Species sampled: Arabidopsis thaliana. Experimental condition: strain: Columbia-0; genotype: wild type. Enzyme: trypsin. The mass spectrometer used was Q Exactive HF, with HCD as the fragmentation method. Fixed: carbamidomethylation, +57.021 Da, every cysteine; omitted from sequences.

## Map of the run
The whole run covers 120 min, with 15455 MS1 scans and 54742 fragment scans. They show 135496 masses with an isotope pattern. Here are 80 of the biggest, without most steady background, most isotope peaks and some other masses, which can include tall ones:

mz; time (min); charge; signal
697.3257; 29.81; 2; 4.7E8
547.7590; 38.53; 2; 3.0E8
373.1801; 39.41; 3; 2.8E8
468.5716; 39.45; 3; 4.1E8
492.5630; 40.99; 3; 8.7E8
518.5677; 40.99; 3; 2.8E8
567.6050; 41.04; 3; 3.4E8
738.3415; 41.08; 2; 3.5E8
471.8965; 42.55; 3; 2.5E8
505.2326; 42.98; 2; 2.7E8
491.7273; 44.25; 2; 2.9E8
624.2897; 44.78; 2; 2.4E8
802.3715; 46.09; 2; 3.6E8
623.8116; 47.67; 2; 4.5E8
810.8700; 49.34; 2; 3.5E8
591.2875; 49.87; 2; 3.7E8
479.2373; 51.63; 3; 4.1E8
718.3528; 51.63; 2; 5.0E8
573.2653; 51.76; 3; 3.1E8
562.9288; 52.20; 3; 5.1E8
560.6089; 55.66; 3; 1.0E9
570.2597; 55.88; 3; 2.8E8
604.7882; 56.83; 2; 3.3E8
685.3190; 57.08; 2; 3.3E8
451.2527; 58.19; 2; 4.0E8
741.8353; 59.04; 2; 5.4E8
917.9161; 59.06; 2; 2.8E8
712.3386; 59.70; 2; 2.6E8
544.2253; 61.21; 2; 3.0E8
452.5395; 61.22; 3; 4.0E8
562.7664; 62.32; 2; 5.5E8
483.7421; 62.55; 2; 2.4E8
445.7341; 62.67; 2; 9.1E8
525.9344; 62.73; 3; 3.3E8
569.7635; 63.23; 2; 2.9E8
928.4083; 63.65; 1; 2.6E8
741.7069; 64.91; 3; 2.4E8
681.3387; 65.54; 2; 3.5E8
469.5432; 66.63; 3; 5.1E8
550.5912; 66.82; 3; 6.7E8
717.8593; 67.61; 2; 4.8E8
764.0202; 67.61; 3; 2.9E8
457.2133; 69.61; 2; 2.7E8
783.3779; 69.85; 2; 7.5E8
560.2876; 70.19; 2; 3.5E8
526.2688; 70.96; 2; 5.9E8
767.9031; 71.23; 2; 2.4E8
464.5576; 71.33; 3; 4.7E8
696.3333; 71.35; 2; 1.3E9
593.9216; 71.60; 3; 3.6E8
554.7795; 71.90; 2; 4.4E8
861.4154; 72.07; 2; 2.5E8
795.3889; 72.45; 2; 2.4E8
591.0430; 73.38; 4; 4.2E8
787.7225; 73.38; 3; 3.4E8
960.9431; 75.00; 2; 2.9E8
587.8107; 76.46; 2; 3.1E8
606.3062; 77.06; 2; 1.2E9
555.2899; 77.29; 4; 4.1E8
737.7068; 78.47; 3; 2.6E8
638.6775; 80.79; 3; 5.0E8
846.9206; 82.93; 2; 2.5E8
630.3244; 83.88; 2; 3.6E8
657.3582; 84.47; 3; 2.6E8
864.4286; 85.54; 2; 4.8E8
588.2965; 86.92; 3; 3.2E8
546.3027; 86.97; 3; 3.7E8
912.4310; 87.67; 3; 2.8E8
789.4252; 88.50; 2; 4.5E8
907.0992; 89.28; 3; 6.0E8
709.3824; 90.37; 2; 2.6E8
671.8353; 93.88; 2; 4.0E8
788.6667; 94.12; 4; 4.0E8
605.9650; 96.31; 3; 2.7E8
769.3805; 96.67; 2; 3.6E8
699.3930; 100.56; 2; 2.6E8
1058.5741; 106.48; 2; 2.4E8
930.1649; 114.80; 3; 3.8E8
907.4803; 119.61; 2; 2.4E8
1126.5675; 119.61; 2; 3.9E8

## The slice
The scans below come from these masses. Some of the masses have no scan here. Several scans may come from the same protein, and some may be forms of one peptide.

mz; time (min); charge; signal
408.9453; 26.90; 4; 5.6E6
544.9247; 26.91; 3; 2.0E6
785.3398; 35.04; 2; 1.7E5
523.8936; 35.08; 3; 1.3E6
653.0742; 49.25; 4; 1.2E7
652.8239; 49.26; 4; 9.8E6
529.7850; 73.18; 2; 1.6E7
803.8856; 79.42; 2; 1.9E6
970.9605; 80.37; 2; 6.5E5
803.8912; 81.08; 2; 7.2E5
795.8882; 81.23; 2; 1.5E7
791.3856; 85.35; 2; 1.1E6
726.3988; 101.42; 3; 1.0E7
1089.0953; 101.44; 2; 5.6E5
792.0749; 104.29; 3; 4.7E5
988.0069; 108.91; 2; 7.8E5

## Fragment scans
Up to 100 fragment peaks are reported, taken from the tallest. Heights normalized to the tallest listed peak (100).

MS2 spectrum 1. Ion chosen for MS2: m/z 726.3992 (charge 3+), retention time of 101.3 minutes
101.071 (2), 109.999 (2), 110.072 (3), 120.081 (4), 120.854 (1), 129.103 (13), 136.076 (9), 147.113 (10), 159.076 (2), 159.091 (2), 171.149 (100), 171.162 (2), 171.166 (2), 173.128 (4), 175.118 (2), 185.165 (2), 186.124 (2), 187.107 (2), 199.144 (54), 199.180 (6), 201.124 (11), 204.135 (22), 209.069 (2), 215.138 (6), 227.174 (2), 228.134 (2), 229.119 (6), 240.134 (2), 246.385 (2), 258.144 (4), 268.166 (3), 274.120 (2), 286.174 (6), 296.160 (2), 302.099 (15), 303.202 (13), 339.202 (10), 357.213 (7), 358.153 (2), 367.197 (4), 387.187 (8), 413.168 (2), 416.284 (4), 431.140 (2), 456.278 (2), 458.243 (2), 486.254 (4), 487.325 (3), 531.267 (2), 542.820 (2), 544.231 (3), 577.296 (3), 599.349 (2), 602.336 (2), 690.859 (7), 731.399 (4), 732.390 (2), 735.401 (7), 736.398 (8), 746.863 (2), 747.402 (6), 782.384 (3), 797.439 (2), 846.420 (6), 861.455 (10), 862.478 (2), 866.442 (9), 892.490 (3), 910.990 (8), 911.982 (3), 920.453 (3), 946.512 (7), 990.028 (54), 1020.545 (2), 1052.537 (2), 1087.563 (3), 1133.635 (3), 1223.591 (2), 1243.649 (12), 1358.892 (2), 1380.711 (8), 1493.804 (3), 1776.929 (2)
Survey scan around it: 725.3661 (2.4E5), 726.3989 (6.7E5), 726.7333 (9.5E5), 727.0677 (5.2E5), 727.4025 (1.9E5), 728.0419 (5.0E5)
Matches: {"VVSAVEVLHGVQIDEDALVGK": "99%"}
From: At3g26990 (At3g26990, Q66GK1)
Ion assignments: imm. Q 101.071 | imm. H 110.072 | y1-H2O 129.103 | y1 147.113 | internal SA 159.076 | a2 171.149 | y2-H2O 186.124 | y2-NH3 187.107 | b2 199.144 | internal VE-CO 201.124 | y2 204.135 | internal VQ 228.134 | internal VE 229.119 | internal VSA-H2O 240.134 | internal VSA 258.144 | b3-H2O 268.166 | b3 286.174 | y3 303.202 | b4-H2O 339.202 | b4 357.213 | internal SAVE 387.187 | y4 416.284 | internal DEDA 431.140 | b5 456.278 | y5 487.325 | y13^2 690.859 | y7 731.399 | y14^2 747.402 | y8 846.420 | y16^2 861.455 | y17^2 910.990 | y18^2 946.512 | y19^2 990.028 | y10 1087.563 | y12 1243.649 | y13 1380.711 | y14 1493.804

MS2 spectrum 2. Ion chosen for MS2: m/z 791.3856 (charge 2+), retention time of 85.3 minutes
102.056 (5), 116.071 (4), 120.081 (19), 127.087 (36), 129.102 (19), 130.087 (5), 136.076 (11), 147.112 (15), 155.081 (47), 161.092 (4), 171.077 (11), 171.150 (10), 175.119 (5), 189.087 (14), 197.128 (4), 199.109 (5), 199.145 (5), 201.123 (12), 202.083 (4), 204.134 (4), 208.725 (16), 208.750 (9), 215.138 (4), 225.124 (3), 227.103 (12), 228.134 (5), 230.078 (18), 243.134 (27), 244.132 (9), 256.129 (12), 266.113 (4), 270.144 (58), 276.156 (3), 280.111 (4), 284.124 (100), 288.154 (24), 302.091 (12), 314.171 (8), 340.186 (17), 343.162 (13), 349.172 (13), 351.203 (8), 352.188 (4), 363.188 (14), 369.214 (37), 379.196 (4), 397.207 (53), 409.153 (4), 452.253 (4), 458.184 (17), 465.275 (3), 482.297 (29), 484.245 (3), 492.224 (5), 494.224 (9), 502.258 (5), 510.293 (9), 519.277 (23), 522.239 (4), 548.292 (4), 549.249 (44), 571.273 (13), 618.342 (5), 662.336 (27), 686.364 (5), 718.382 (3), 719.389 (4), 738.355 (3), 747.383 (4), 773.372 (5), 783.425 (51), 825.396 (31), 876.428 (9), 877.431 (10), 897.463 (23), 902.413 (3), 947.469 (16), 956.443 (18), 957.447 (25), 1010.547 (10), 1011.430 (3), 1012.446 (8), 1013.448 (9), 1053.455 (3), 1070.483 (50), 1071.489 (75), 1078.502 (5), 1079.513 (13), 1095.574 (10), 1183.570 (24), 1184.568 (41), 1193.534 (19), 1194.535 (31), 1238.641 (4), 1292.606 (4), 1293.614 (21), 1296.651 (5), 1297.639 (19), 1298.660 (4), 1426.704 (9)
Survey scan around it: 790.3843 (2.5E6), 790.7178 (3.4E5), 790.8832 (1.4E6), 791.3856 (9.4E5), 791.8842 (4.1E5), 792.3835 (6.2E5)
Matches: {"STVVDMAEEVGLSDK as its M+2 isotope": "99%"}
From: ABC transporter A family member 1 (ABCA1, Q84M24)
Ion assignments: imm. E 102.056 | y1-H2O 129.102 | y1-NH3 130.087 | y1 147.112 | a2 161.092 | b2-H2O 171.077 | b2 189.087 | y2-H2O 244.132 | b3-H2O 270.144 | b3 288.154 | y3 349.172 | b4-H2O 369.214 | b5-H2O 484.245 | b5 502.258 | y5 519.277 | y6 618.342 | y14-NH3^2 738.355 | y7 747.383 | y8 876.428 | y8+i 877.431 | y9 947.469 | y10 1078.502 | y10+i 1079.513 | y11 1193.534 | y11+i 1194.535 | y12 1292.606 | y12+i 1293.614
Likely co-fragmented peptide: GPELINMYIGESEK/2 at m/z 790.39, with b2 155.081 | y2 276.156 | b3 284.124 | y3 363.188 | b4 397.207 | b5 510.293 | y5 549.249 | y6 662.336 | y7 825.396 | y8 956.443 | y9 1070.483 | y10 1183.570 | y11 1296.651

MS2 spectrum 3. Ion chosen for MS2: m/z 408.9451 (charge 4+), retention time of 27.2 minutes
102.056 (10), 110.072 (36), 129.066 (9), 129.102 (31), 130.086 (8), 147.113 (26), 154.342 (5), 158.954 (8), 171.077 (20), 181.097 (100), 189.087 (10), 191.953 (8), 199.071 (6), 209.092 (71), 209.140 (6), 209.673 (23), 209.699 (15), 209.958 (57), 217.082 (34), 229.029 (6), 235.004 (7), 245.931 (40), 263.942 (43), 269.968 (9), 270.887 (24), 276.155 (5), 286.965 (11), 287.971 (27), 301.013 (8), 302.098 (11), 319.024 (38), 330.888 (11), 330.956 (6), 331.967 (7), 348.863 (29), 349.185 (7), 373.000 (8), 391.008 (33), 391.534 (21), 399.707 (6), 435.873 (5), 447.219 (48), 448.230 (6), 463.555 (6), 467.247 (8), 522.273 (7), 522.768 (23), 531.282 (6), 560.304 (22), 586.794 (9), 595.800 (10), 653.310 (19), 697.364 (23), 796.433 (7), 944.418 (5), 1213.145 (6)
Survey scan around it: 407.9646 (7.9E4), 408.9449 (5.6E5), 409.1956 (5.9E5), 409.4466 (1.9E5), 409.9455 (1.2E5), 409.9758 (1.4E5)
Matches: {"EPTDEQHVHIGNEK": "99%"}
From: Zinc finger PHD-type domain-containing protein (AN1_LOCUS1604, A0A654E9T6)
Ion assignments: a1 102.056 | imm. H 110.072 | y1-H2O 129.102 | y1-NH3 130.086 | y1 147.113 | b2-H2O 209.092 | y2 276.155 | y6^2 349.185 | y11^3 435.873 | y4 447.219 | y8^2 467.247 | y9-H2O^2 522.273 | y9-NH3^2 522.768 | y9^2 531.282 | y5 560.304 | y10-H2O^2 586.794 | y10^2 595.800 | y11^2 653.310 | y6 697.364 | y7 796.433

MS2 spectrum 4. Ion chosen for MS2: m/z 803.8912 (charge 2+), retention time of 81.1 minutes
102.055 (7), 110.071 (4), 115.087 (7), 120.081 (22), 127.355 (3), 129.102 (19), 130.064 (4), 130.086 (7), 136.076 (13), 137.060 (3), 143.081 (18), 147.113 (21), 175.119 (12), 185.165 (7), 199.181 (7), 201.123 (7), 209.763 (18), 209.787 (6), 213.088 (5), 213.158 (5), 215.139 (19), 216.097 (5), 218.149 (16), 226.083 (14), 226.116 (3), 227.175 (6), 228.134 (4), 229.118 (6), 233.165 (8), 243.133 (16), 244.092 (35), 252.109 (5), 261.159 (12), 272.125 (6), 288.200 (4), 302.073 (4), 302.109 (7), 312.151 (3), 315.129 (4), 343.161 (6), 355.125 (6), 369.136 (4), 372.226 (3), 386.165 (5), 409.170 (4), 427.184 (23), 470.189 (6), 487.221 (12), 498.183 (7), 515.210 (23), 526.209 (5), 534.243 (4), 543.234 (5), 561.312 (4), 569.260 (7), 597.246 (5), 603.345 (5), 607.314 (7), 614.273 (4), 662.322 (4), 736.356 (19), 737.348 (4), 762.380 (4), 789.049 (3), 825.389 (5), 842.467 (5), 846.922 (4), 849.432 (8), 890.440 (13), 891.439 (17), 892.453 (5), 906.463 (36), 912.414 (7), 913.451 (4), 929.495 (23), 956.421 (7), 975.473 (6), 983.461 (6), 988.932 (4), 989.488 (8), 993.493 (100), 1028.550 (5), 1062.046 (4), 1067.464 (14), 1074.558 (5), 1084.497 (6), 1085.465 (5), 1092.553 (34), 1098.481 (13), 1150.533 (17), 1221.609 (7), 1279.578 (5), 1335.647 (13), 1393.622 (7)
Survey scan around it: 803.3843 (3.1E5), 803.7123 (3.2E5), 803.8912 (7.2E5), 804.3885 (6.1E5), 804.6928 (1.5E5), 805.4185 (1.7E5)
Matches: {"AAENEVSGLEM(ox)ELAK": "90%"}
From: Structural maintenance of chromosomes protein 4 (SMC4, Q9FJL0)
Ion assignments: imm. E 102.055 | a2 115.087 | y1-H2O 129.102 | y1-NH3 130.086 | b2 143.081 | y1 147.113 | y2-NH3 201.123 | y2 218.149 | b3 272.125 | internal AEN 315.129 | internal NEV 343.161 | b4-NH3 369.136 | b4 386.165 | b5-NH3 498.183 | b5 515.210 | b6-NH3 597.246 | y5 607.314 | b6 614.273 | y6 736.356 | y8-CH4SO 842.467 | y7 849.432 | y8 906.463 | y9-CH4SO 929.495 | y9-H2O 975.473 | y9 993.493 | y10-H2O 1074.558 | y10 1092.553 | y11 1221.609 | y12 1335.647

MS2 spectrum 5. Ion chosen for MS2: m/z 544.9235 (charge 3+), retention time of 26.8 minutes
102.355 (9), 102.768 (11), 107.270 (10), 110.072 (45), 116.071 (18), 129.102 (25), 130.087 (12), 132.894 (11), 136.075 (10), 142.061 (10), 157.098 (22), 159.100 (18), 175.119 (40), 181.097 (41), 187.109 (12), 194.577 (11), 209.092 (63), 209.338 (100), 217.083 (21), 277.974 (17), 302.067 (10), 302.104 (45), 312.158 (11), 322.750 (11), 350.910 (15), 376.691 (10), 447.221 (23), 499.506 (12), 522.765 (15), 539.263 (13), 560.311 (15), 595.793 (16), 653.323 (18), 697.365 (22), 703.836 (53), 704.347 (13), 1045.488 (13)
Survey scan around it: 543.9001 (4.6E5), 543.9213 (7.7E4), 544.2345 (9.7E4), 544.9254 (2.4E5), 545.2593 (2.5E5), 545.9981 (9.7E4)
Same neutral mass as scan 3, at another charge and at about the same time. Recurring here: that scan's y4, y5, y6, y10^2 and y11^2.
Matches: {"EPTDEQHVHIGNEK": "90%"}
From: Zinc finger PHD-type domain-containing protein (AN1_LOCUS1604, A0A654E9T6)
Ion assignments: imm. H 110.072 | y1-H2O 129.102 | y1-NH3 130.087 | b2-H2O 209.092 | y4 447.221 | y9-NH3^2 522.765 | y5 560.311 | y10^2 595.793 | y11^2 653.323 | y6 697.365 | y12^2 703.836

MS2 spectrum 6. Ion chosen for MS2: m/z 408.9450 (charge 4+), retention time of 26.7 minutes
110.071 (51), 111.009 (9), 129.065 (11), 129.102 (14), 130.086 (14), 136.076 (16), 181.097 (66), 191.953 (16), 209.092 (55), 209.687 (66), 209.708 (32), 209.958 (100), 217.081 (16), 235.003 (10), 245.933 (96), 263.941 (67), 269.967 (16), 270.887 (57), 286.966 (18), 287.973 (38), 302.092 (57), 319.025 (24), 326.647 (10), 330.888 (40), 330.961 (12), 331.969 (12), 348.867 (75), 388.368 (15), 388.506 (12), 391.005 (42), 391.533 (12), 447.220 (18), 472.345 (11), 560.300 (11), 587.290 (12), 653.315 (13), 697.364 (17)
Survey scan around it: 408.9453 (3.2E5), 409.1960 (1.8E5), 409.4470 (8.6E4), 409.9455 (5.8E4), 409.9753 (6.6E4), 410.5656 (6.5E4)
The same precursor as scan 3. Recurring here: that scan's y4, y5, y6 and y11^2.
Matches: {"EPTDEQHVHIGNEK": "90%"}
From: Zinc finger PHD-type domain-containing protein (AN1_LOCUS1604, A0A654E9T6)
Ion assignments: imm. H 110.071 | y1-H2O 129.102 | y1-NH3 130.086 | b2-H2O 209.092 | y4 447.220 | y5 560.300 | y10-NH3^2 587.290 | y11^2 653.315 | y6 697.364

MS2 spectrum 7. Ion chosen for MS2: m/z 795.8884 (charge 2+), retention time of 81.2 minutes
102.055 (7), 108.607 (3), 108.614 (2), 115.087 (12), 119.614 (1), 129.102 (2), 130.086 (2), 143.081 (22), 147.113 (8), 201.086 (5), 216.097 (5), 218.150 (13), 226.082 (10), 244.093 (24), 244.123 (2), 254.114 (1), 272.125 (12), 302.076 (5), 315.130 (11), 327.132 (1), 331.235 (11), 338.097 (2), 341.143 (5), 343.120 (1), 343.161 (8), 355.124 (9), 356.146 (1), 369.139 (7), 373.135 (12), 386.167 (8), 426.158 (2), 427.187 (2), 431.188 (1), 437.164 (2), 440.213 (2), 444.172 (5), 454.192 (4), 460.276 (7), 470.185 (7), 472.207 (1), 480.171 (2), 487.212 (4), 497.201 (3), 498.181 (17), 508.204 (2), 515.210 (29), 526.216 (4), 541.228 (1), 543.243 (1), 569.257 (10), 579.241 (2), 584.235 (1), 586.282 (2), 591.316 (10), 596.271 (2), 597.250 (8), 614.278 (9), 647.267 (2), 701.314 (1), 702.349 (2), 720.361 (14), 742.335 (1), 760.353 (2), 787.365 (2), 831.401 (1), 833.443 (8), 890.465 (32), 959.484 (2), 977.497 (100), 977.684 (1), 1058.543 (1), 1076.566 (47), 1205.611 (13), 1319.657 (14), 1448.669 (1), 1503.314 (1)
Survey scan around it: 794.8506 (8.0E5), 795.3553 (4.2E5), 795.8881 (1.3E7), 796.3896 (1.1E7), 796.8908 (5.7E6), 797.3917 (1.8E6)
Compared with scan 4, this peptide measures about 16.01 Da lighter. Shared peaks include scan 4's b2, b3, b4, b5, b6, y1 and y2. Moved by the same mass: that scan's y5 to 591.316, y6 to 720.361, y7 to 833.443, y8 to 890.465, y9 to 977.497.
Matches: {"AAENEVSGLEMELAK": "99%"}
From: Structural maintenance of chromosomes protein 4 (SMC4, Q9FJL0)
Ion assignments: imm. E 102.055 | a2 115.087 | y1-H2O 129.102 | y1-NH3 130.086 | b2 143.081 | y1 147.113 | internal AE 201.086 | internal EN-CO 216.097 | y2 218.150 | internal EN-H2O 226.082 | internal EN 244.093 | b3-H2O 254.114 | b3 272.125 | internal AEN 315.130 | y3 331.235 | internal NEV 343.161 | internal ENE-H2O 355.124 | b4-NH3 369.139 | internal ENE 373.135 | b4 386.167 | internal AENE 444.172 | y4 460.276 | internal ENEV 472.207 | a5 487.212 | b5-H2O 497.201 | b5-NH3 498.181 | b5 515.210 | a6 586.282 | y5 591.316 | b6-H2O 596.271 | b6-NH3 597.250 | b6 614.278 | b7 701.314 | y6-H2O 702.349 | y6 720.361 | y7 833.443 | y8 890.465 | y9-H2O 959.484 | y9 977.497 | y10 1076.566 | y11 1205.611 | y12 1319.657

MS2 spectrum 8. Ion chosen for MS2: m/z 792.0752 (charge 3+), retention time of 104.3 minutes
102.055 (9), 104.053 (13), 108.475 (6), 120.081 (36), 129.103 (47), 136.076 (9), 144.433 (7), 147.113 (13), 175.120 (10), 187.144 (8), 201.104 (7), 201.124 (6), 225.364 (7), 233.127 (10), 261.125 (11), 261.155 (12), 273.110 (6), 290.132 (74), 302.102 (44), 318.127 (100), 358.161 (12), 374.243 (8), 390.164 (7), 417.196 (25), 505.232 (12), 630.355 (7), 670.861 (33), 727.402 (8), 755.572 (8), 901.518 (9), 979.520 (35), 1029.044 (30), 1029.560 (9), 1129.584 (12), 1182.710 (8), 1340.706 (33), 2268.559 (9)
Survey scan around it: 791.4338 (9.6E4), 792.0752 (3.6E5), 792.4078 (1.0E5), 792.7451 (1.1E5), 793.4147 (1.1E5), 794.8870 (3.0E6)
Matches: {"MWVFEEVLPNGEKLNDVINK": "90%"}
From: Glycerol-3-phosphate dehydrogenase [NAD(+)] 1, chloroplastic (DHAPRD, Q9SCX9)
Ion assignments: imm. E 102.055 | imm. M 104.053 | imm. F 120.081 | y1-H2O 129.103 | y1 147.113 | y2 261.155 | a2 290.132 | b2 318.127 | internal EEV 358.161 | y3 374.243 | b3 417.196 | internal VFEE 505.232 | y12^2 670.861 | y13^2 727.402 | y17^2 979.520 | y18^2 1029.044 | y12 1340.706

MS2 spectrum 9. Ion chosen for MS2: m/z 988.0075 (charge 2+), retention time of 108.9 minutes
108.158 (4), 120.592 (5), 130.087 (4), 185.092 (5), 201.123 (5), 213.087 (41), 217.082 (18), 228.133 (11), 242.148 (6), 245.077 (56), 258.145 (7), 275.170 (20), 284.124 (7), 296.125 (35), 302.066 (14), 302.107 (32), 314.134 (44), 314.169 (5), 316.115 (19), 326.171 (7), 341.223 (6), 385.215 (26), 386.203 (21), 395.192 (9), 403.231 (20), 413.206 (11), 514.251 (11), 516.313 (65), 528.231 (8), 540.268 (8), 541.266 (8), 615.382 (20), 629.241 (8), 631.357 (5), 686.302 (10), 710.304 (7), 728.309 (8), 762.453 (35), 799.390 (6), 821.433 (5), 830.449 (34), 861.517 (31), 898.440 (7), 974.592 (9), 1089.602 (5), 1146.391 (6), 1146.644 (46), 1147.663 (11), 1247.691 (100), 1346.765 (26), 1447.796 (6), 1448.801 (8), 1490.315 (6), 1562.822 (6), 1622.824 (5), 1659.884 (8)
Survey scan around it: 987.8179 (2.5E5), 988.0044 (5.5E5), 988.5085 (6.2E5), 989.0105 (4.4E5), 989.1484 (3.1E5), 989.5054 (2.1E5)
Matches: {"DEAPDTVTGDIVFVLQQK": "50%", "DEAPDTVTGDIVFVIQQK": "50%"}
Leucine and isoleucine cannot be told apart here.
From: Chaperone protein dnaJ 3 (ATJ3, Q94AW8) (or a close relative)
Ion assignments, assuming the first: y1-NH3 130.087 | internal PD-CO 185.092 | internal TV 201.123 | internal PD 213.087 | a2 217.082 | internal LQ 242.148 | b2 245.077 | y2-NH3 258.145 | y2 275.170 | internal APD 284.124 | internal PDT-H2O 296.125 | internal PDT 314.134 | b3 316.115 | y3-NH3 386.203 | y3 403.231 | internal PDTVT 514.251 | y4 516.313 | y5 615.382 | b6 629.241 | b7-H2O 710.304 | b7 728.309 | y6 762.453 | y15-H2O^2 821.433 | y15^2 830.449 | y7 861.517 | y8 974.592 | y10 1146.644 | y11 1247.691 | y12 1346.765 | y13 1447.796 | y13+i 1448.801 | y14 1562.822 | y15 1659.884

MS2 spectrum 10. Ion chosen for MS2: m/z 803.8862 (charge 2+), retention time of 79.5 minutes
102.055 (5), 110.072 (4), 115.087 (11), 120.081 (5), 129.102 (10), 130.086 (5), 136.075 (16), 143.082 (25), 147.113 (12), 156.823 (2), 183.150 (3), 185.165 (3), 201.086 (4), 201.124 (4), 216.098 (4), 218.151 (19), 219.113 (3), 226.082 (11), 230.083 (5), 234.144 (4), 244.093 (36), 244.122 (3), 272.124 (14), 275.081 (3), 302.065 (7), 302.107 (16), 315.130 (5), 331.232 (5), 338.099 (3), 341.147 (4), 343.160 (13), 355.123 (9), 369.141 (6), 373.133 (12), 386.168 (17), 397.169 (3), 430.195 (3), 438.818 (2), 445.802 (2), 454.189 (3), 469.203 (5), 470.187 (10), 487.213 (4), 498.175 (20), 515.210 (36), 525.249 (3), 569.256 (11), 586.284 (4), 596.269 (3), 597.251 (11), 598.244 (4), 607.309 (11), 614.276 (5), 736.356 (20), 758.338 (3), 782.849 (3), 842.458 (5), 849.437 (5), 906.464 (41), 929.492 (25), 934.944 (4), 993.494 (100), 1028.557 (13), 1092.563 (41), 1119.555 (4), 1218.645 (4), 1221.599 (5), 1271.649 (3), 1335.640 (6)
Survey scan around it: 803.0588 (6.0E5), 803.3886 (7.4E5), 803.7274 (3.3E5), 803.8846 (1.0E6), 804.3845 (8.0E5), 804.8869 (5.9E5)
Same precursor as scan 4, but 2 min earlier. The peaks in common include that scan's y5, y6, y7, y8, y9, y10, y11 and y12.
Matches: {"AAENEVSGLEM(ox)ELAK": "99%"}
From: Structural maintenance of chromosomes protein 4 (SMC4, Q9FJL0)
Ion assignments: imm. E 102.055 | a2 115.087 | y1-H2O 129.102 | y1-NH3 130.086 | b2 143.082 | y1 147.113 | internal AE 201.086 | y2-NH3 201.124 | internal EN-CO 216.098 | y2 218.151 | internal EN-H2O 226.082 | internal EN 244.093 | b3 272.124 | internal AEN 315.130 | y3 331.232 | internal NEV 343.160 | internal ENE-H2O 355.123 | b4-NH3 369.141 | internal ENE 373.133 | b4 386.168 | internal NEVS 430.195 | a5 487.213 | b5-NH3 498.175 | b5 515.210 | a6 586.284 | b6-H2O 596.269 | b6-NH3 597.251 | y5 607.309 | b6 614.276 | y6 736.356 | b8 758.338 | y8-CH4SO 842.458 | y7 849.437 | y8 906.464 | y9-CH4SO 929.492 | y9 993.494 | y10-CH4SO 1028.557 | y10 1092.563 | y11 1221.599 | y12-CH4SO 1271.649 | y12 1335.640

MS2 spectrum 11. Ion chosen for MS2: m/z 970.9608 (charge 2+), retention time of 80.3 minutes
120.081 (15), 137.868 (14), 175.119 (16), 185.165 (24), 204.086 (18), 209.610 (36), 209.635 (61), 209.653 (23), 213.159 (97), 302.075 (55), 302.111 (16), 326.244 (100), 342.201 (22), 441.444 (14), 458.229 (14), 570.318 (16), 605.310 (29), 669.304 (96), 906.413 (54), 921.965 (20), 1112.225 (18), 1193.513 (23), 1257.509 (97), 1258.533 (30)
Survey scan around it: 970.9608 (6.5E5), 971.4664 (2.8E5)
Matches: {"VIILDEPTSGMDPYSM(ox)R as its M+1 isotope": "85%", "anything else": "15%"}
From: ABC transporter A family member 1 (ABCA1, Q84M24)
Ion assignments: y1 175.119 | a2 185.165 | b2 213.159 | b3 326.244 | internal ILD 342.201 | y5 669.304 | y11 1257.509

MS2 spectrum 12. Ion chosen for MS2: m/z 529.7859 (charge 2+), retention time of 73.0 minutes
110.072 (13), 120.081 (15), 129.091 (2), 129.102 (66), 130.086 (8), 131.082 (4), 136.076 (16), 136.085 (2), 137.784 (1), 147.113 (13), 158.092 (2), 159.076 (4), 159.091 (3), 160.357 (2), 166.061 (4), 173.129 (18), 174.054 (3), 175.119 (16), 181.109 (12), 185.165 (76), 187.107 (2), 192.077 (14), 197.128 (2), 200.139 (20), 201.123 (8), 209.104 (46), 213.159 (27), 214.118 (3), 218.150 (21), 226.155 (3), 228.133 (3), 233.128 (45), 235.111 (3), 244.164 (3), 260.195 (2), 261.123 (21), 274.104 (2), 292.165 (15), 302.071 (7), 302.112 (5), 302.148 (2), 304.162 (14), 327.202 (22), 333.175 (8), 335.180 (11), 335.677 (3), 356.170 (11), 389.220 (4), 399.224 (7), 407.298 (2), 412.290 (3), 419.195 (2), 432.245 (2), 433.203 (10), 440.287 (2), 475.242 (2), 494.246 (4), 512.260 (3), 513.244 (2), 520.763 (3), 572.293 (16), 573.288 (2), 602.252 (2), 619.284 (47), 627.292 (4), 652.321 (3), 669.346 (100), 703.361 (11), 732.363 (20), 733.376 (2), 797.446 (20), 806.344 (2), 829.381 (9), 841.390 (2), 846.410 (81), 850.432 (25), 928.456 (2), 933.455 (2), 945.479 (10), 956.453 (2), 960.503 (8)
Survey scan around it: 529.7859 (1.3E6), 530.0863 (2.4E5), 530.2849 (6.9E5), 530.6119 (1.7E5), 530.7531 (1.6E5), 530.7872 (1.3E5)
Matches: {"LVNIWEER": "99%"}
From: At3g26990 (At3g26990, Q66GK1)
Ion assignments: y1-NH3 158.092 | imm. W 159.091 | y1 175.119 | a2 185.165 | b2 213.159 | y2 304.162 | b3 327.202 | a4 412.290 | y3 433.203 | b4 440.287 | y4-NH3 602.252 | y4 619.284 | y5 732.363 | y6-NH3 829.381 | y6 846.410 | y7-NH3 928.456 | y7 945.479

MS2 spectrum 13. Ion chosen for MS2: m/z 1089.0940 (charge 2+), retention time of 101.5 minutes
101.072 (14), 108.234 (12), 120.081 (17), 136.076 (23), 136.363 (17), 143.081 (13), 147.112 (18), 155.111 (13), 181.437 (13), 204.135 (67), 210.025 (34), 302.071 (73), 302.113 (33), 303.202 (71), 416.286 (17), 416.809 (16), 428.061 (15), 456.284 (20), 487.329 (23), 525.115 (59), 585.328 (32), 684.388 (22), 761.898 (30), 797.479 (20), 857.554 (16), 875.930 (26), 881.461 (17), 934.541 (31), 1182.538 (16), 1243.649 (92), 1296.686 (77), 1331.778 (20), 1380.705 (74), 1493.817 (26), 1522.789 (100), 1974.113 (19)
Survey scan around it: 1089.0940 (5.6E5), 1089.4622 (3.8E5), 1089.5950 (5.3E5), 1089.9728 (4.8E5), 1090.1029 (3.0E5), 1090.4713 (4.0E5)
The same neutral mass as scan 1, at another charge and at about the same time. Recurring here: scan 1's y1, y2, y3, y4, y5, y12, y13 and y14.
Matches: {"VVSAVEVLHGVQIDEDALVGK": "99%"}
From: At3g26990 (At3g26990, Q66GK1)
Ion assignments: imm. Q 101.072 | y1 147.112 | y2 204.135 | y3 303.202 | y4 416.286 | b5 456.284 | y5 487.329 | b6 585.328 | b7 684.388 | b8 797.479 | b17^2 881.461 | b9 934.541 | y12 1243.649 | b13 1331.778 | y13 1380.705 | y14 1493.817

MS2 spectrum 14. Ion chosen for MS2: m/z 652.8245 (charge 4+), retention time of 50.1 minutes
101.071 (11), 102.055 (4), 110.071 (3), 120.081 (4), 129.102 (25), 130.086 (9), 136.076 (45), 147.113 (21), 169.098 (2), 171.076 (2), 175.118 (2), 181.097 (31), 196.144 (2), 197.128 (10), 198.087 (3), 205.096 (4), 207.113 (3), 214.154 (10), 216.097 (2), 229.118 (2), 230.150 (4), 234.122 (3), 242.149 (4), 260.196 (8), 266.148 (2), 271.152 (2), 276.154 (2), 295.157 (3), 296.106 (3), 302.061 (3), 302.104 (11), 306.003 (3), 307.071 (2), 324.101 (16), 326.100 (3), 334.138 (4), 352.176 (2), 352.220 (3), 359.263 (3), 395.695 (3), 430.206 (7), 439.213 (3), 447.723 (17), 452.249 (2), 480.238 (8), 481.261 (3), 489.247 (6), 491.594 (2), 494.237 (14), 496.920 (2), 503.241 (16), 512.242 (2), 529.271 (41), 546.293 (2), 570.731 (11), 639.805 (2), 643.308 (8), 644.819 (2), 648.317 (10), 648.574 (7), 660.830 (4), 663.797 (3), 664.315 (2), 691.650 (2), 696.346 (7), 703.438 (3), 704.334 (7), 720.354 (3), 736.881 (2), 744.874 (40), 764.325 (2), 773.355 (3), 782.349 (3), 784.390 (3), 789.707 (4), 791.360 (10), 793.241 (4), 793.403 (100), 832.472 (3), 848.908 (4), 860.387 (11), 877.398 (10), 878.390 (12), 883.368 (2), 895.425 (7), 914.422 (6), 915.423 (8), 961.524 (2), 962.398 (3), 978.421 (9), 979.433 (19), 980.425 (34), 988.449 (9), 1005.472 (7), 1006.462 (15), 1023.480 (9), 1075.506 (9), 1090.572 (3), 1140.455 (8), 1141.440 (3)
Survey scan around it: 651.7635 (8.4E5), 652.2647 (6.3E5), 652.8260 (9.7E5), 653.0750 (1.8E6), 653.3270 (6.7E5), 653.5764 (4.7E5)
Matches: {"QLLDHGGSSQPPATEEEESKEVIK": "99%"}
From: At3g26990 (At3g26990, Q66GK1)
Ion assignments: a1 101.071 | imm. E 102.055 | imm. H 110.071 | y1-H2O 129.102 | y1-NH3 130.086 | y1 147.113 | internal PA 169.098 | internal SQ-H2O 198.087 | a2 214.154 | internal SQ 216.097 | internal LD 229.118 | b2 242.149 | y2 260.196 | internal PPA 266.148 | b5-H2O^2 295.157 | b7-H2O^2 352.176 | y6^2 352.220 | y3 359.263 | b8-H2O^2 395.695 | b9-H2O^2 439.213 | b4-H2O 452.249 | y8^2 481.261 | y13^3 496.920 | b10-H2O^2 503.241 | b10^2 512.242 | y14^3 529.271 | b13^2 644.819 | precursor-H2O^4 648.317 | precursor-NH3^4 648.574 | y11^2 660.830 | y12^2 696.346 | y6 703.438 | b7-NH3 704.334 | y13^2 744.874 | y14-H2O^2 784.390 | y22^3 789.707 | b8-NH3 791.360 | y14^2 793.403 | y7 832.472 | y15-NH3^2 848.908 | b9-NH3 878.390 | b9 895.425 | y8 961.524 | b19-NH3^2 988.449 | b10-H2O 1005.472 | b10-NH3 1006.462 | b10 1023.480 | y9 1090.572

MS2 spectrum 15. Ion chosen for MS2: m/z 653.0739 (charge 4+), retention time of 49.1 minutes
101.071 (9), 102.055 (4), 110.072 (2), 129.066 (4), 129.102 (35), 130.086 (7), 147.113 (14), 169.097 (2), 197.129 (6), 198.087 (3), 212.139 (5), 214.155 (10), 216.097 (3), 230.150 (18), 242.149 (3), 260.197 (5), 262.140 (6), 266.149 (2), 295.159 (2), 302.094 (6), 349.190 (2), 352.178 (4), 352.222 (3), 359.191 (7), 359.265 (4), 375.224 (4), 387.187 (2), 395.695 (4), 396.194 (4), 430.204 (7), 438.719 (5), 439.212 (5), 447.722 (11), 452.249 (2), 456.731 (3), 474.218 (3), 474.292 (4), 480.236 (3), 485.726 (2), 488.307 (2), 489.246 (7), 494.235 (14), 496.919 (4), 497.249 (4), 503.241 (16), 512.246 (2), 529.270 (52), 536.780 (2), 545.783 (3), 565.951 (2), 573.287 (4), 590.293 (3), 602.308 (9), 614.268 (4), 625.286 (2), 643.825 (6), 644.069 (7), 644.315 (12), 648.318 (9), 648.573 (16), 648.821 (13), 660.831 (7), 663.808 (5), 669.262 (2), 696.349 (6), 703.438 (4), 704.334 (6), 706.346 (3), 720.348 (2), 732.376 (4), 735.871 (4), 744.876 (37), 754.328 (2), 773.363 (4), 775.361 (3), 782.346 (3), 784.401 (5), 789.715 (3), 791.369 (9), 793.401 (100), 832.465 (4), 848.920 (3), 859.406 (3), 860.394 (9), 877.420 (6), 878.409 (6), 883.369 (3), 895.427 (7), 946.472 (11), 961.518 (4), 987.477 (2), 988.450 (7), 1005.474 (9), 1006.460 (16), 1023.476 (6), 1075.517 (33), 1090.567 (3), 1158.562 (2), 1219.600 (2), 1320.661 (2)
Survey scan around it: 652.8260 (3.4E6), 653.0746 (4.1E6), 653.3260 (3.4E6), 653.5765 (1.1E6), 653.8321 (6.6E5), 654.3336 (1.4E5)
Matches: {"QLLDHGGSSQPPATEEEESKEVIK as its M+1 isotope": "99%"}
From: At3g26990 (At3g26990, Q66GK1)
Ion assignments: a1 101.071 | imm. E 102.055 | imm. H 110.072 | y1-H2O 129.102 | y1-NH3 130.086 | y1 147.113 | internal PA 169.097 | internal SQ-H2O 198.087 | a2 214.155 | internal SQ 216.097 | b2 242.149 | y2 260.197 | internal PPA 266.149 | b5-H2O^2 295.159 | b7-H2O^2 352.178 | y6^2 352.222 | y3 359.265 | b8-H2O^2 395.695 | b8-H2O^2+i 396.194 | b9-H2O^2 439.212 | b4-H2O 452.249 | internal EESK 474.218 | y4 488.307 | y13^3 496.919 | y13^3+i 497.249 | b10-H2O^2 503.241 | b10^2 512.246 | y14^3 529.270 | y9-H2O^2 536.780 | y9^2 545.783 | b5-NH3 590.293 | internal PPATEE 625.286 | precursor-H2O^4 648.318 | precursor-NH3^4 648.573 | precursor-NH3^4+i 648.821 | y11^2 660.831 | y12^2 696.349 | y6 703.438 | b7-NH3 704.334 | y13-H2O^2 735.871 | y13^2 744.876 | y14-H2O^2 784.401 | y22^3 789.715 | b8-NH3 791.369 | y14^2 793.401 | y15-NH3^2 848.920 | b9-H2O 877.420 | b9 895.427 | y8 961.518 | b10-H2O 1005.474 | b10-NH3 1006.460 | b10 1023.476 | y9 1090.567 | y10 1219.600 | y11 1320.661

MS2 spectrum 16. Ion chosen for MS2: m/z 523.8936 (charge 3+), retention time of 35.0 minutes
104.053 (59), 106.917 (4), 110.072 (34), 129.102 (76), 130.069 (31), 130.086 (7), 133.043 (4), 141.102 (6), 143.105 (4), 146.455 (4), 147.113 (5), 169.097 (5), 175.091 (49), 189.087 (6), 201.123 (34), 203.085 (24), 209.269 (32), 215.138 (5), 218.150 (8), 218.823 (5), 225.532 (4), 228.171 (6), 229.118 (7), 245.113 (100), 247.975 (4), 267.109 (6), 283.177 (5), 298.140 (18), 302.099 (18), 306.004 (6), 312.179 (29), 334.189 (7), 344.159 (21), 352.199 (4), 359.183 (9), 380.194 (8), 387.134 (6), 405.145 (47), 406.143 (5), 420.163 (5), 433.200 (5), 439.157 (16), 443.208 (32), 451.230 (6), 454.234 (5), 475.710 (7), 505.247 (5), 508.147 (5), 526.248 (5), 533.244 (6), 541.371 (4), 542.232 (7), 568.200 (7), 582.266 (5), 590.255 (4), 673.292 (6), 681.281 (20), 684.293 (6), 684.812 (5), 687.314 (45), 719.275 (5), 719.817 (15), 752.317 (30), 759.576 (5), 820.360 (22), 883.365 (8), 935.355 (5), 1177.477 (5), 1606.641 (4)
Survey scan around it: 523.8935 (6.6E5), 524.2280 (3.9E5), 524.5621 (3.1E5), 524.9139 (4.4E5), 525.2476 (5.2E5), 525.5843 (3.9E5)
Matches: {"MAIEHADDPGKCPE": "99%"}
From: Purple acid phosphatase 15 (PAP15, Q9SFU3)
Ion assignments: imm. M 104.053 | imm. H 110.072 | imm. C(cam) 133.043 | a2 175.091 | b2 203.085 | y2 245.113 | internal EH 267.109 | internal PGK 283.177 | internal ADD 302.099 | y6^2 344.159 | internal IEH 380.194 | y3-H2O 387.134 | y3 405.145 | internal HADD 439.157 | internal PGKC 443.208 | internal AIEH 451.230 | y4 533.244 | b5 582.266 | y5 590.255 | y12^2 684.293 | y6 687.314 | y13^2 719.817 | b8 883.365

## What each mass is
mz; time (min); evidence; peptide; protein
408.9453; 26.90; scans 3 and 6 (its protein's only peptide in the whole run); EPTDEQHVHIGNEK; Zinc finger PHD-type domain-containing protein (A0A654E9T6) (rests on one peptide)
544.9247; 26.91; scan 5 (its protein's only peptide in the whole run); EPTDEQHVHIGNEK; Zinc finger PHD-type domain-containing protein (A0A654E9T6) (rests on one peptide)
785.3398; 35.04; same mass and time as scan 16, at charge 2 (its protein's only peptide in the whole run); MAIEHADDPGKCPE; PAP15 (rests on one peptide)
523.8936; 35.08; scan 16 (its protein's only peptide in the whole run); MAIEHADDPGKCPE; PAP15 (rests on one peptide)
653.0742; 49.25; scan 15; QLLDHGGSSQPPATEEEESKEVIK as its M+1 isotope; At3g26990 (Q66GK1)
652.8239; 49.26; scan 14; QLLDHGGSSQPPATEEEESKEVIK; At3g26990 (Q66GK1)
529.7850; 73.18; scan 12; LVNIWEER; At3g26990 (Q66GK1)
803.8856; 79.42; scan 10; AAENEVSGLEM(ox)ELAK; SMC4
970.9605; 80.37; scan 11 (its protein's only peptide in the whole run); VIILDEPTSGMDPYSM(ox)R as its M+1 isotope; ABCA1 (rests on one peptide)
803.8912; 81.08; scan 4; AAENEVSGLEM(ox)ELAK; SMC4
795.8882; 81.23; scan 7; AAENEVSGLEMELAK; SMC4
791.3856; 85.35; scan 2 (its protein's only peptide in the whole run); STVVDMAEEVGLSDK as its M+2 isotope; ABCA1 (rests on one peptide)
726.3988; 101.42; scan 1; VVSAVEVLHGVQIDEDALVGK; At3g26990 (Q66GK1)
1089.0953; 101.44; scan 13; VVSAVEVLHGVQIDEDALVGK; At3g26990 (Q66GK1)
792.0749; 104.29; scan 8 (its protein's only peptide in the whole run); MWVFEEVLPNGEKLNDVINK; DHAPRD (rests on one peptide)
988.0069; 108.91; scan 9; DEAPDTVTGDIVFVLQQK (I or L uncertain); ATJ3 (or a close relative)

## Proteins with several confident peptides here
- Scans 1, 12, 13, 14 and 15: 3 peptides of At3g26990 (At3g26990, Q66GK1). These scans cover residues 108-115, 163-183 and 278-301 of its 513 residues.
- Scans 2 and 11: 2 peptides of ABC transporter A family member 1 (ABCA1, Q84M24). These scans cover residues 662-676 and 704-720 of its 1882 residues.